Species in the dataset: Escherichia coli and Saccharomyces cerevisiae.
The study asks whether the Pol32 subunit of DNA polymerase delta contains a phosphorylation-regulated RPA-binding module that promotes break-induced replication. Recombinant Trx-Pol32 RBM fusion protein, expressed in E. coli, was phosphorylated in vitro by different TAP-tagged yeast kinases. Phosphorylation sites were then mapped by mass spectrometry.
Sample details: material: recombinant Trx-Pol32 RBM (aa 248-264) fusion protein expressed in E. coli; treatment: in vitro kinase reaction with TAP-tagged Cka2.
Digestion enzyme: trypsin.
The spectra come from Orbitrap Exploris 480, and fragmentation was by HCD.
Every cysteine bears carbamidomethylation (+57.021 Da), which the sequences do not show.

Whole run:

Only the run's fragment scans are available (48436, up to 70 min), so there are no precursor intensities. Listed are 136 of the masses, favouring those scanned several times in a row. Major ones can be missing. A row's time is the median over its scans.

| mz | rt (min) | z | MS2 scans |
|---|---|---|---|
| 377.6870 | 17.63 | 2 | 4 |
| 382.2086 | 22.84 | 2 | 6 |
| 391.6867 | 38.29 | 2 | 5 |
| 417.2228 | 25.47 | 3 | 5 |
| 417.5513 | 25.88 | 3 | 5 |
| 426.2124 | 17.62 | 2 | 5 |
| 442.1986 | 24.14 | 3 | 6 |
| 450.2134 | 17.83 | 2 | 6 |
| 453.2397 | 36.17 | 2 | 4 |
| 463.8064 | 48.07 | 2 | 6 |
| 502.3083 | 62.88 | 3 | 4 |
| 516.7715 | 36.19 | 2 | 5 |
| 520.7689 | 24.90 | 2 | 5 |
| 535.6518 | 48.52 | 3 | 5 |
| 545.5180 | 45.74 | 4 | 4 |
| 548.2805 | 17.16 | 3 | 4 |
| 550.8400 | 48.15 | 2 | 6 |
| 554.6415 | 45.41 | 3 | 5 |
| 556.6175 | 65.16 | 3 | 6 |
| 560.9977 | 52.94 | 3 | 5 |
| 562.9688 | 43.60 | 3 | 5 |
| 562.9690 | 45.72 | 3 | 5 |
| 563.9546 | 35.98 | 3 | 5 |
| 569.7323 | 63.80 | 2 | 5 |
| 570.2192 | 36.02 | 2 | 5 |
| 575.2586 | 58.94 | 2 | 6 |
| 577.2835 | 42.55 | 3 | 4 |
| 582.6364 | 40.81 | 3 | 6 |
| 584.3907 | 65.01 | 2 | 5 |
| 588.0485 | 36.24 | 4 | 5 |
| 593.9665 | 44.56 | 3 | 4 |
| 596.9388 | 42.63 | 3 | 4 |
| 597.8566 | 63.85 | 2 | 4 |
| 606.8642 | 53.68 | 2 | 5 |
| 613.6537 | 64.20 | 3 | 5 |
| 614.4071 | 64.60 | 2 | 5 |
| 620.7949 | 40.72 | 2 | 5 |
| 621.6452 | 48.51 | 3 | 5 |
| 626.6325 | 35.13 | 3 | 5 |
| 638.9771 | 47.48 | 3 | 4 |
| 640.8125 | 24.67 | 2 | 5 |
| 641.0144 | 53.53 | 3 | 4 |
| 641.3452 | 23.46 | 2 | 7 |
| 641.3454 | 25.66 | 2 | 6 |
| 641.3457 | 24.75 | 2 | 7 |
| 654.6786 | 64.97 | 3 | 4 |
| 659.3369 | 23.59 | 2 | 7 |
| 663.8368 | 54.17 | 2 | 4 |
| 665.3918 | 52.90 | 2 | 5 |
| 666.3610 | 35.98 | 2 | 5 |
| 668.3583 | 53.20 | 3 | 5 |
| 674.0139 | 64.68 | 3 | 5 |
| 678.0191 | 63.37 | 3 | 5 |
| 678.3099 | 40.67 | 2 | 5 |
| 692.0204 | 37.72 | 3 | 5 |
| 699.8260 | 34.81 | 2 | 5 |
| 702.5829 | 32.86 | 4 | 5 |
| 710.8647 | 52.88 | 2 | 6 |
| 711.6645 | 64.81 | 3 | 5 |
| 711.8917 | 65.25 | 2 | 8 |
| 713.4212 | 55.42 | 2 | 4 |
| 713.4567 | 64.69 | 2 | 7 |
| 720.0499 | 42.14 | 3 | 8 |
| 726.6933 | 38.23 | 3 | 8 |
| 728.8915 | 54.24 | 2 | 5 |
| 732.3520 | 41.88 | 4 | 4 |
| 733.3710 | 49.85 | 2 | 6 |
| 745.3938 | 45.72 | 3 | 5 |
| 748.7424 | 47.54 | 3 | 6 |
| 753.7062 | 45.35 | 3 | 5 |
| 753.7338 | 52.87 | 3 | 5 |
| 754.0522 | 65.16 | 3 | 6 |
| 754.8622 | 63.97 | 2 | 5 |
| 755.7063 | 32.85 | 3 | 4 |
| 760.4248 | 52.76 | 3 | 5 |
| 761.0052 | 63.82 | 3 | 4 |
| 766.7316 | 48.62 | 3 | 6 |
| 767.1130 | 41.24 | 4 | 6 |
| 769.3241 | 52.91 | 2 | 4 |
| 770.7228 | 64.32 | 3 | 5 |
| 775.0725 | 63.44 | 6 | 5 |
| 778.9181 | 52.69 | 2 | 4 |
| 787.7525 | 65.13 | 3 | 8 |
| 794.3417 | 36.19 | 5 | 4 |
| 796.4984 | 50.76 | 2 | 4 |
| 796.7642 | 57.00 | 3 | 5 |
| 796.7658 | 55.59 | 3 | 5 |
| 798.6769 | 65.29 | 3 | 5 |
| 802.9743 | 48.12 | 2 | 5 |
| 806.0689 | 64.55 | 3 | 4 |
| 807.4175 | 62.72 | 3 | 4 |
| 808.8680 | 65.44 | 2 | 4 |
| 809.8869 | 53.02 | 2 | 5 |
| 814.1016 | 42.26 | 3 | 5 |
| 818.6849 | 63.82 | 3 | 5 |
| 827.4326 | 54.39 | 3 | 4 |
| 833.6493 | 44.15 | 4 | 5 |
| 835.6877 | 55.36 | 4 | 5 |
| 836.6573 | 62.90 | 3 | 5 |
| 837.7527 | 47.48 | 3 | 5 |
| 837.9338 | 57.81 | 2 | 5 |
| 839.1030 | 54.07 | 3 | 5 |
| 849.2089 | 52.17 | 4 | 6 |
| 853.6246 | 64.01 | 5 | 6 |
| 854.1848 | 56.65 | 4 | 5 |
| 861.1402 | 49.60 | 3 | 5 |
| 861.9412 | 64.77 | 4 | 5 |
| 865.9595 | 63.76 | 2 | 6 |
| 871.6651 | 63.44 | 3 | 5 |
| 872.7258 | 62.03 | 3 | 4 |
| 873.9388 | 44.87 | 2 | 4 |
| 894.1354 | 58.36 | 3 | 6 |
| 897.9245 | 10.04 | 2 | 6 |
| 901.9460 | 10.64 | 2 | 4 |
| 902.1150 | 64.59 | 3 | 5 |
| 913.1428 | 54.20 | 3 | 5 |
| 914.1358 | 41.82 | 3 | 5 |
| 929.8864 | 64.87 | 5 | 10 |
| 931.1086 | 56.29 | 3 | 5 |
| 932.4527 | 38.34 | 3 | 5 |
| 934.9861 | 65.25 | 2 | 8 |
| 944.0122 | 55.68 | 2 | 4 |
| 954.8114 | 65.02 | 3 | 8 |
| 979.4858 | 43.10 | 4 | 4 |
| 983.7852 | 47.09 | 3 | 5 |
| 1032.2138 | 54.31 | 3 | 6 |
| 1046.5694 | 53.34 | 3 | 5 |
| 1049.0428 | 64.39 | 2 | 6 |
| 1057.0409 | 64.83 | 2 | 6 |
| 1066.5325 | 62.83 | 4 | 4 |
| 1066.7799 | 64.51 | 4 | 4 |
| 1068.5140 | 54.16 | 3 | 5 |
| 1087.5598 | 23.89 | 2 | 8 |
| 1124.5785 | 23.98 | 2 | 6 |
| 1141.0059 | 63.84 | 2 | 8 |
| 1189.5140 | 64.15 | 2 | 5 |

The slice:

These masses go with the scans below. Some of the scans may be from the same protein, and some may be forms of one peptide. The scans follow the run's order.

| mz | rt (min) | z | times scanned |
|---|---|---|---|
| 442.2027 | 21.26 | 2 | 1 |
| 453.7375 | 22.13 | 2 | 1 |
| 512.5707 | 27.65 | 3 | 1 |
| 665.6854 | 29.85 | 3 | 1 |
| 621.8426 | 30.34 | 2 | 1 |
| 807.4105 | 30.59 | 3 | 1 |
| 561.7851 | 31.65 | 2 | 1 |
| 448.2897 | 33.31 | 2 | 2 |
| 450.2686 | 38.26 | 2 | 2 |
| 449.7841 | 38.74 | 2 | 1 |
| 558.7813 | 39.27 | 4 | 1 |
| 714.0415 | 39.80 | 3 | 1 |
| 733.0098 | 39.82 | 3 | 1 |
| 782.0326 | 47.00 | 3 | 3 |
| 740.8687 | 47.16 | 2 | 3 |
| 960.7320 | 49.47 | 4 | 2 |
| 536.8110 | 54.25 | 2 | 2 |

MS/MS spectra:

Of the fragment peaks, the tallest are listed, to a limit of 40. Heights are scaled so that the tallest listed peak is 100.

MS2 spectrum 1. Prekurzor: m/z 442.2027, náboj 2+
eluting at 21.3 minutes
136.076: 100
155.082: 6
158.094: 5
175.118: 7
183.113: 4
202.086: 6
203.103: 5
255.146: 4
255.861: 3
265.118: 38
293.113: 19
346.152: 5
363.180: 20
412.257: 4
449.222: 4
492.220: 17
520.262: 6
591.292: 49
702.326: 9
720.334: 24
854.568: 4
Peptide candidates:
#1 YEVEGMR - confident
From: Pyruvate decarboxylase isozyme 1 (PDC1, P06169, Saccharomyces cerevisiae)
Labelled peaks: 136.076 = imm Y, 591.292 = y5+, 265.118 = a2+, 720.334 = y6+, 363.180 = y3+, 293.113 = b2+, 492.220 = y4+, 702.326 = y6-H2O+, 175.118 = y1+, 158.094 = y1-NH3+, 346.152 = y3-NH3+

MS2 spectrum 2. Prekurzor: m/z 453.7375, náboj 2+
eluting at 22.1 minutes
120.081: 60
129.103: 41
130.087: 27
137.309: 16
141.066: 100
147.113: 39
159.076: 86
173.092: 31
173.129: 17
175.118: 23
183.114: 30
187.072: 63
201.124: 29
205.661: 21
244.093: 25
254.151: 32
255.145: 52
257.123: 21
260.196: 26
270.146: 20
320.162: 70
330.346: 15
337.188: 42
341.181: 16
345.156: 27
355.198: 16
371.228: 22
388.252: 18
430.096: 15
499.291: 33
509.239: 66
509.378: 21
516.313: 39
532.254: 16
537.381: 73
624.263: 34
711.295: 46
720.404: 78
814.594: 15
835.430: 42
Peptide candidates:
#1 ADGFQQLK - confident
From: Ribosomal RNA large subunit methyltransferase J (rlmJ, P37634)
Labelled peaks: 159.076 = a2+, 720.404 = y6+, 187.072 = b2+, 120.081 = imm F, 835.430 = y7+, 129.103 = y1-H2O+, 147.113 = y1+, 516.313 = y4+, 499.291 = y4-NH3+, 130.087 = y1-NH3+, 260.196 = y2+, 244.093 = b3+, 371.228 = y3-NH3+, 388.252 = y3+

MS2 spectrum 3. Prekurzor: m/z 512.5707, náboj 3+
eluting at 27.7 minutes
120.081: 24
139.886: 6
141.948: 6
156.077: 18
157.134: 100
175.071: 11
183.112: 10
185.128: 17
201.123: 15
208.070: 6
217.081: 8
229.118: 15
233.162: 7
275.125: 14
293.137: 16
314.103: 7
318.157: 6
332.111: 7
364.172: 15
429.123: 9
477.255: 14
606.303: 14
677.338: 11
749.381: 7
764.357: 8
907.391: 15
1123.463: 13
Peptide candidates:
#1 AILDSEDDAELAHH - confident
From: L-cystine transporter TcyP (tcyP, P77529)
Labelled peaks: 157.134 = a2+, 156.077 = y1+, 185.128 = b2+, 293.137 = y2+, 229.118 = int(LD), 364.172 = y3+, 907.391 = y8+, 201.123 = int(LD-CO), 275.125 = y2-H2O+, 477.255 = y4+, 606.303 = y5+, 1123.463 = y10+, 677.338 = y6+, 217.081 = int(SE), 332.111 = int(DSE)

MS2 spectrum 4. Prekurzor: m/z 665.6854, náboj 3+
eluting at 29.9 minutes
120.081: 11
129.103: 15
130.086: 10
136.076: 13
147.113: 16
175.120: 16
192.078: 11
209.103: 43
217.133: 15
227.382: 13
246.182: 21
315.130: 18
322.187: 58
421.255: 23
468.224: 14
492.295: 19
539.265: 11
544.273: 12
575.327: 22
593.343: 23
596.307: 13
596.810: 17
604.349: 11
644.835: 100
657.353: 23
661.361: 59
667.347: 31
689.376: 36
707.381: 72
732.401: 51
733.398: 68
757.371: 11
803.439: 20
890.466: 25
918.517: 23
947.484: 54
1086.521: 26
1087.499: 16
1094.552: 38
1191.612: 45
Peptide candidates:
#1 AHIVATNPPFGSAAGTNITR - confident
From: Type I restriction enzyme EcoKI methylase subunit (hsdM, P08957)
Labelled peaks: 644.835 = y13++, 707.381 = b7+, 661.361 = y6+, 322.187 = b3+, 947.484 = y10+, 732.401 = y7+, 1191.612 = y12+, 209.103 = b2+, 1094.552 = y11+, 689.376 = b7-H2O+, 890.466 = y9+, 421.255 = b4+, 593.343 = b6+, 575.327 = b6-H2O+, 803.439 = y8+, 492.295 = b5+, 596.810 = b12++, 175.120 = y1+, 596.307 = y12++, 120.081 = imm F, 539.265 = y11-NH3++, 604.349 = y5+

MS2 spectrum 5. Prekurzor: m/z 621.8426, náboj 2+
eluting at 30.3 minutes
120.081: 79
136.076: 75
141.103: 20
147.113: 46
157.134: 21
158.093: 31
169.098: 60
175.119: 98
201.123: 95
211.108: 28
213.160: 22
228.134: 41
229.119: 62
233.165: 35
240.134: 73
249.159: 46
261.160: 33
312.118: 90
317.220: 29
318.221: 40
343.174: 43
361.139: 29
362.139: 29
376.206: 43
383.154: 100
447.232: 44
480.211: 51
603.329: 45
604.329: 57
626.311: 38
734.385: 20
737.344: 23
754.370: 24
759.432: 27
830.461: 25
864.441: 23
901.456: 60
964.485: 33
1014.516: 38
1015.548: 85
Peptide candidates: unknown

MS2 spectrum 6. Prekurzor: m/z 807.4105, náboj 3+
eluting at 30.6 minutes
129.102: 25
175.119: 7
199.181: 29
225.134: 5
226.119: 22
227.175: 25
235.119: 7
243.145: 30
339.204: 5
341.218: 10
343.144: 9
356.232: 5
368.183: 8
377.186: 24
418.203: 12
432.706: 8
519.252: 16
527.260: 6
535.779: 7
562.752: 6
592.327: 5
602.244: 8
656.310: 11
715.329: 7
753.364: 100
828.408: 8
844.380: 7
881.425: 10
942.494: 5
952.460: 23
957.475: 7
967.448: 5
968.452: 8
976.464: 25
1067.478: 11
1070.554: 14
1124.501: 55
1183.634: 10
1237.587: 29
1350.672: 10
Peptide candidates:
#1 ILNKPMNMQLLGDAQPHTGGER - confident
From: ATP-dependent RNA helicase DeaD (deaD, Q8XA87)
Labelled peaks: 753.364 = y7+, 1124.501 = y11+, 243.145 = int(NK), 1237.587 = y12+, 199.181 = a2+, 976.464 = y18++, 227.175 = b2+, 377.186 = y7++, 952.460 = y9+, 226.119 = int(QP), 519.252 = y5+, 1070.554 = b9+, 418.203 = y4+, 1067.478 = y10+, 656.310 = y6+, 881.425 = y8+, 1350.672 = y13+, 341.218 = b3+, 1183.634 = b10+, 343.144 = int(PMN), 432.706 = y8-NH3++, 602.244 = int(PMNMQ), 368.183 = y7-H2O++, 535.779 = b9++, 175.119 = y1+, 715.329 = int(PMNMQL), 235.119 = int(PH), 562.752 = y11++, 527.260 = b9-NH3++, 942.494 = b8+, 592.327 = b10++, 967.448 = y18-H2O++

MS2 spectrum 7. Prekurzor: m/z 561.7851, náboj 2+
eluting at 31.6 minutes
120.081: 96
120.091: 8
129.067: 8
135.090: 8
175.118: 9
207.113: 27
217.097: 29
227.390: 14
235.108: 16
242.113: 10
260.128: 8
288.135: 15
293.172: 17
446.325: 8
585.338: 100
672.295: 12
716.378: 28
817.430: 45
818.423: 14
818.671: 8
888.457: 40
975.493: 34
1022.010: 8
Peptide candidates:
#1 FSATMPEAIR - confident
From: ATP-dependent RNA helicase DeaD (deaD, Q8XA87)
Labelled peaks: 585.338 = y5+, 120.081 = imm F, 817.430 = y7+, 888.457 = y8+, 975.493 = y9+, 217.097 = b2-H2O+, 716.378 = y6+, 207.113 = a2+, 293.172 = y5++, 235.108 = b2+, 288.135 = b3-H2O+, 175.118 = y1+

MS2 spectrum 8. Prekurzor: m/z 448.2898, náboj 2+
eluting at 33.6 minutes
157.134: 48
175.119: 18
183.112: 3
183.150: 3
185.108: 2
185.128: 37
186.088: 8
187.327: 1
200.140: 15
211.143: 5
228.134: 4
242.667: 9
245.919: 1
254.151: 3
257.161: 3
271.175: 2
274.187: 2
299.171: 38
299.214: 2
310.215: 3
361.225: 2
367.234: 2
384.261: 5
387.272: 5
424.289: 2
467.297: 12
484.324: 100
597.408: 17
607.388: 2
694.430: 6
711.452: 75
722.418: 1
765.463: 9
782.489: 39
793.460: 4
Peptide candidates:
#1 LANLPLVR - confident
From: Phosphoethanolamine transferase EptA (eptA, A0A0H3JML2)
Labelled peaks: 484.324 = y4+, 711.452 = y6+, 157.134 = a2+, 782.489 = y7+, 299.171 = b3+, 185.128 = b2+, 175.119 = y1+, 597.408 = y5+, 200.140 = int(NL-CO), 467.297 = y4-NH3+, 765.463 = y7-NH3+, 242.667 = y4++, 186.088 = int(AN), 694.430 = y6-NH3+, 211.143 = int(LP), 387.272 = y3+, 228.134 = int(NL), 183.150 = int(LP-CO), 257.161 = y2-NH3+, 310.215 = int(PLV), 271.175 = a3+, 274.187 = y2+

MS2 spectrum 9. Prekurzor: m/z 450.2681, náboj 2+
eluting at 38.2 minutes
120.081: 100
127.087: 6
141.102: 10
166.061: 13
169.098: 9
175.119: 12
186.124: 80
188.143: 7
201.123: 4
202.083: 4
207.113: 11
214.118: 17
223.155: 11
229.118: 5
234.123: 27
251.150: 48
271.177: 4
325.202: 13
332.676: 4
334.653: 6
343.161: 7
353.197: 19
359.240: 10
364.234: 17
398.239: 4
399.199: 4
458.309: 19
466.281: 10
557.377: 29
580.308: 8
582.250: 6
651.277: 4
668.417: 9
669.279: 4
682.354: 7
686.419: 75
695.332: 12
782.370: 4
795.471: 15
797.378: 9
Peptide candidates:
#1 NVEVVAIR - confident
From: FKBP-type peptidyl-prolyl cis-trans isomerase SlyD (slyD, P0A9L1)
Labelled peaks: 186.124 = a2+, 686.419 = y6+, 557.377 = y5+, 458.309 = y4+, 214.118 = b2+, 175.119 = y1+, 359.240 = y3+, 343.161 = b3+, 271.177 = y2-NH3+

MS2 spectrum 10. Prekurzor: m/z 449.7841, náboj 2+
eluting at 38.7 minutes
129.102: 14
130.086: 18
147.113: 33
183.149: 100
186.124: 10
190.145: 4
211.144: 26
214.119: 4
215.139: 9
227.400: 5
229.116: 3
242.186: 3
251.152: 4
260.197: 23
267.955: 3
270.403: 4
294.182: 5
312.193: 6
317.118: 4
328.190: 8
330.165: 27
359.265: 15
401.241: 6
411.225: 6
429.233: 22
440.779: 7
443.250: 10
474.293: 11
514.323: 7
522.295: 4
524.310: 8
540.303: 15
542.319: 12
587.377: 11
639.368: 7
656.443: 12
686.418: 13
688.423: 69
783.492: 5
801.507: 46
Peptide candidates:
#1 PLTLDVLK - fairly confident
From: Sensor protein EvgS (evgS, P58402)
Labelled peaks: 183.149 = a2+, 688.423 = y6+, 801.507 = y7+, 147.113 = y1+, 330.165 = int(TLD), 211.144 = b2+, 260.197 = y2+, 429.233 = int(TLDV), 130.086 = y1-NH3+, 359.265 = y3+, 540.303 = b5+, 129.102 = y1-H2O+, 474.293 = y4+, 587.377 = y5+, 443.250 = int(LTLD), 215.139 = int(LT), 440.779 = p-H2O++, 639.368 = b6+, 312.193 = b3+, 783.492 = y7-H2O+, 294.182 = b3-H2O+, 522.295 = b5-H2O+, 229.116 = int(LD), 242.186 = y2-H2O+

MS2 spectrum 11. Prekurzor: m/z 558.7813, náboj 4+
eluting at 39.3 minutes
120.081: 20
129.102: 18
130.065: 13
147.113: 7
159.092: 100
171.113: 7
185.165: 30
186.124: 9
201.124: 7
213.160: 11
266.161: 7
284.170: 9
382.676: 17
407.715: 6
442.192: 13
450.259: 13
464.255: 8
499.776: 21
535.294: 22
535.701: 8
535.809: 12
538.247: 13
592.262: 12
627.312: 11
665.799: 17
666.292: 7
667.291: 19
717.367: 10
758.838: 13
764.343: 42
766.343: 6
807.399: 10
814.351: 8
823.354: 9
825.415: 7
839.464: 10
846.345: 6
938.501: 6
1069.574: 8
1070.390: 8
Peptide candidates:
#1 ITIHHDPIAAVNWPEMTMR - fairly confident
From: Cation efflux system protein CusF (cusF, Q8XBY2)
Labelled peaks: 159.092 = imm W, 764.343 = y6+, 535.294 = b10++, 499.776 = b9++, 667.291 = y5+, 382.676 = y6++, 538.247 = y4+, 717.367 = b6+, 1069.574 = b10+, 464.255 = b8++, 171.113 = int(AV), 407.715 = b7++

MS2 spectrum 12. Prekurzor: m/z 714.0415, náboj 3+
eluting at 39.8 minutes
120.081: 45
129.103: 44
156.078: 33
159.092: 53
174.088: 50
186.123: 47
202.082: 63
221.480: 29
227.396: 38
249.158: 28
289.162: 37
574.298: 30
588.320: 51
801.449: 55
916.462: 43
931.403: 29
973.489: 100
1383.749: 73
Peptide candidates:
#1 NSGAELGKPVTIGN[Deamidated]NVWIGGR - fairly confident
From: Maltose O-acetyltransferase (maa, P77791)
Labelled peaks: 973.489 = y9+, 1383.749 = y13+, 202.082 = b2+, 801.449 = y7+, 159.092 = imm W, 588.320 = y5+, 174.088 = a2+, 186.123 = int(GK), 916.462 = y8+, 289.162 = y3+

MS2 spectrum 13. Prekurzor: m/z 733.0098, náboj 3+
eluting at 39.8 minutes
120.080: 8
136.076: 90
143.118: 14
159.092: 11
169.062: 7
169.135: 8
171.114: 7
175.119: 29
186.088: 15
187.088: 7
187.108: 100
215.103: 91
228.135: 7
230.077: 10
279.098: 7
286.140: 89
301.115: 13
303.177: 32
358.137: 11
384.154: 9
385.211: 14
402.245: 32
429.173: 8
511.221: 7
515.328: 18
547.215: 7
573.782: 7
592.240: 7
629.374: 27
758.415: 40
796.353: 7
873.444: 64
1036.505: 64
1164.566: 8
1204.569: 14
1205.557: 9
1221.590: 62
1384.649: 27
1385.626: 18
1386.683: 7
Peptide candidates:
#1 DVAVGANDAYGQYDENLVQR - confident
From: FKBP-type peptidyl-prolyl cis-trans isomerase SlyD (slyD, P0A9L1)
Labelled peaks: 187.108 = a2+, 215.103 = b2+, 136.076 = imm Y, 286.140 = b3+, 873.444 = y7+, 1036.505 = y8+, 1221.590 = y10+, 758.415 = y6+, 402.245 = y3+, 303.177 = y2+, 175.119 = y1+, 1384.649 = y11+, 629.374 = y5+, 515.328 = y4+, 186.088 = int(AN), 1204.569 = y10-NH3+, 385.211 = b4+, 143.118 = int(VA-CO), 301.115 = int(AND), 358.137 = int(GAND), 230.077 = int(ND), 1164.566 = y9+, 796.353 = b9-NH3+, 171.114 = int(VA), 279.098 = int(YD), 573.782 = y9-H2O++, 228.135 = int(NL)

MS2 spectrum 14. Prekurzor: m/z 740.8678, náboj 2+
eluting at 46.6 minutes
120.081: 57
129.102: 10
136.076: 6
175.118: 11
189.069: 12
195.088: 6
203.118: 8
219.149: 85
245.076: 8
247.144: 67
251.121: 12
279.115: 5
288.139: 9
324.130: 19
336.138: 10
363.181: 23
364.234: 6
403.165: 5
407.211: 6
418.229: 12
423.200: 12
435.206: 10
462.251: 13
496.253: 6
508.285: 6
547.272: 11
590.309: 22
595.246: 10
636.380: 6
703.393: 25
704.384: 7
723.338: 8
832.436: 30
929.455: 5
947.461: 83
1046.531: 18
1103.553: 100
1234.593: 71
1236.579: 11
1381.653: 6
Peptide candidates:
#1 VFMGVDELQVGMR - confident
From: FKBP-type peptidyl-prolyl cis-trans isomerase SlyD (slyD, P0A9L1)
Labelled peaks: 1103.553 = y10+, 219.149 = a2+, 947.461 = y8+, 1234.593 = y11+, 247.144 = b2+, 120.081 = imm F, 832.436 = y7+, 703.393 = y6+, 363.181 = y3+, 590.309 = y5+, 1046.531 = y9+, 462.251 = y4+, 251.121 = int(FM-CO), 189.069 = int(MG), 175.118 = y1+, 336.138 = int(FMG), 435.206 = b4+, 288.139 = int(MGV), 245.076 = int(DE), 407.211 = a4+, 1381.653 = y12+, 403.165 = int(MGVD), 279.115 = int(FM), 929.455 = y8-H2O+

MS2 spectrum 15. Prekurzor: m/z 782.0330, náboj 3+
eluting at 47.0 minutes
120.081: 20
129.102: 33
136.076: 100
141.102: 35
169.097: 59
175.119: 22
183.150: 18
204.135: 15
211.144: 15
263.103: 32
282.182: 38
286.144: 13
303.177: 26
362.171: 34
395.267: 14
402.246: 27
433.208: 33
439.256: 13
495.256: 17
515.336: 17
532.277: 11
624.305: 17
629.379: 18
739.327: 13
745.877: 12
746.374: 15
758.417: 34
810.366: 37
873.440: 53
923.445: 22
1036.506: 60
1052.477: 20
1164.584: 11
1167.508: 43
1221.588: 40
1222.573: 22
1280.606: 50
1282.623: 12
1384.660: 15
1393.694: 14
Relative to scan 13, this peptide measures about 147.07 Da heavier. The peaks in common include scan 13's y3+, y4+, y5+, y6+, y7+, y8+, y10+ and y11+. Moved by the same mass: scan 13's b2+ to 362.171 (b3+ here), b3+ to 433.208 (b4+ here), b4+ to 532.277 (b5+ here).
Peptide candidates:
#1 FDVAVGANDAYGQYDENLVQR - confident
From: FKBP-type peptidyl-prolyl cis-trans isomerase SlyD (slyD, P0A9L1)
Labelled peaks: 136.076 = imm Y, 1036.506 = y8+, 873.440 = y7+, 1221.588 = y10+, 758.417 = y6+, 362.171 = b3+, 433.208 = b4+, 263.103 = b2+, 402.246 = y3+, 303.177 = y2+, 175.119 = y1+, 120.081 = imm F, 629.379 = y5+, 515.336 = y4+, 1384.660 = y11+, 532.277 = b5+

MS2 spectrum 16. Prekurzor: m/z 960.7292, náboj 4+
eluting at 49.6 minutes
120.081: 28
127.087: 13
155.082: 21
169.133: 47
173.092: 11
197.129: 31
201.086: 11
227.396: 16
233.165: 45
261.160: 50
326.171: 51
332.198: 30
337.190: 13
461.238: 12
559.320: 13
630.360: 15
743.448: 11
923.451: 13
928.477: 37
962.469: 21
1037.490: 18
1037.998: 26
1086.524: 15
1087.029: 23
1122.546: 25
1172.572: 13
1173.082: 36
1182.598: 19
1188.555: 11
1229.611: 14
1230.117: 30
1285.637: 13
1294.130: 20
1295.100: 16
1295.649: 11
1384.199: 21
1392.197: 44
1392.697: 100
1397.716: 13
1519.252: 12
Peptide candidates:
#1 FLAETDQGPVPVEITAVED[Dehydrated]DHVVVDGNHMLAGQNLK - doubtful
#2 FLAETDQGPVPVEITAVEDD[Dehydrated]HVVVDGNHMLAGQNLK - doubtful
#3 FLAETDQGPVPVEITAVEDDHVVVD[Dehydrated]GNHMLAGQNLK - doubtful
#4 FLAETDQGPVPVEITAVE[Dehydrated]DDHVVVDGNHMLAGQNLK - doubtful
From: FKBP-type peptidyl-prolyl cis-trans isomerase SlyD (slyD, P0A9L1), if the peptide is right
Labelled peaks for the leading candidate: 326.171 = int(PVE), 261.160 = b2+, 233.165 = a2+, 1173.082 = b22++, 332.198 = b3+, 120.081 = imm F, 1087.029 = y20++ isotope, 1182.598 = y11+, 630.360 = y6+, 1086.524 = y20++, 1172.572 = y22++, 559.320 = y5+, 461.238 = b4+, 743.448 = y7+

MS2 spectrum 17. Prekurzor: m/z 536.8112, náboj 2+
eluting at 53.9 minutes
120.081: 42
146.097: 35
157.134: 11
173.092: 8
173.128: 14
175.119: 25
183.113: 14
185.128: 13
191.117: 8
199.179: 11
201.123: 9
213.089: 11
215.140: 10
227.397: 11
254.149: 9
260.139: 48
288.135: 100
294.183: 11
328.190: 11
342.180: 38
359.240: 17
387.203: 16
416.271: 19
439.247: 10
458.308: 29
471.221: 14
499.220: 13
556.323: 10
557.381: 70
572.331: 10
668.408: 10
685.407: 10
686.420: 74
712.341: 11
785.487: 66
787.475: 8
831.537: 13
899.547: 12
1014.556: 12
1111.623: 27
Against scan 9, this peptide measures about 173.09 Da heavier. Shared peaks include that scan's y1+, y3+, y4+, y5+ and y6+. Shifted by that mass: that scan's b2+ to 387.203 (b3+ here).
Peptide candidates:
#1 [Delta:H(2)C(2)]-FNVEVVAIR - fairly confident
From: FKBP-type peptidyl-prolyl cis-trans isomerase SlyD (slyD, P0A9L1)
Labelled peaks: 288.135 = b2+, 686.420 = y6+, 557.381 = y5+, 785.487 = y7+, 260.139 = a2+, 120.081 = imm F, 146.097 = a1+, 458.308 = y4+, 175.119 = y1+, 359.240 = y3+, 387.203 = b3+, 185.128 = int(AI), 499.220 = b4-NH3+, 157.134 = int(AI-CO), 328.190 = int(VEV), 668.408 = y6-H2O+

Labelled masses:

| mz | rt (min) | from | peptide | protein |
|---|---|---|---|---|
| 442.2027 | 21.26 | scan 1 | YEVEGMR | PDC1 |
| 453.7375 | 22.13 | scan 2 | ADGFQQLK | rlmJ |
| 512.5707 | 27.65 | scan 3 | AILDSEDDAELAHH | tcyP |
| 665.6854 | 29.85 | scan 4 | AHIVATNPPFGSAAGTNITR | hsdM |
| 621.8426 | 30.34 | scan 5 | unlabelled | - |
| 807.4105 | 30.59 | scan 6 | ILNKPMNMQLLGDAQPHTGGER | deaD |
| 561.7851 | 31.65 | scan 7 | FSATMPEAIR | deaD |
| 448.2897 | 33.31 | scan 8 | LANLPLVR | eptA |
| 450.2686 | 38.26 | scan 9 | NVEVVAIR | slyD |
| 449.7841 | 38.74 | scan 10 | PLTLDVLK | evgS |
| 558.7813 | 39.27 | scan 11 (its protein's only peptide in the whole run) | ITIHHDPIAAVNWPEMTMR | cusF (rests on one peptide) |
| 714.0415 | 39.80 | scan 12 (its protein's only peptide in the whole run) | NSGAELGKPVTIGN[Deamidated]NVWIGGR | maa (rests on one peptide) |
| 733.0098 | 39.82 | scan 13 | DVAVGANDAYGQYDENLVQR | slyD |
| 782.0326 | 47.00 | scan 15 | FDVAVGANDAYGQYDENLVQR | slyD |
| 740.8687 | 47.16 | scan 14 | VFMGVDELQVGMR | slyD |
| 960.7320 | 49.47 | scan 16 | FLAETDQGPVPVEITAVED[Dehydrated]DHVVVDGNHMLAGQNLK (only a guess) | slyD, if the peptide is right |
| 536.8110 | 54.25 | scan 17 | [Delta:H(2)C(2)]-FNVEVVAIR | slyD |

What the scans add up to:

- Scans 6 and 7: 2 peptides of ATP-dependent RNA helicase DeaD (deaD, Q8XA87). These scans cover residues 186-195 and 550-571 of its 629 residues.
- Scans 9, 13, 14, 15 and 17: 5 peptides of FKBP-type peptidyl-prolyl cis-trans isomerase SlyD (slyD, P0A9L1). These scans cover residues 58-78, 83-95 and 132-140 of its 196 residues. Scan 16 may belong here too.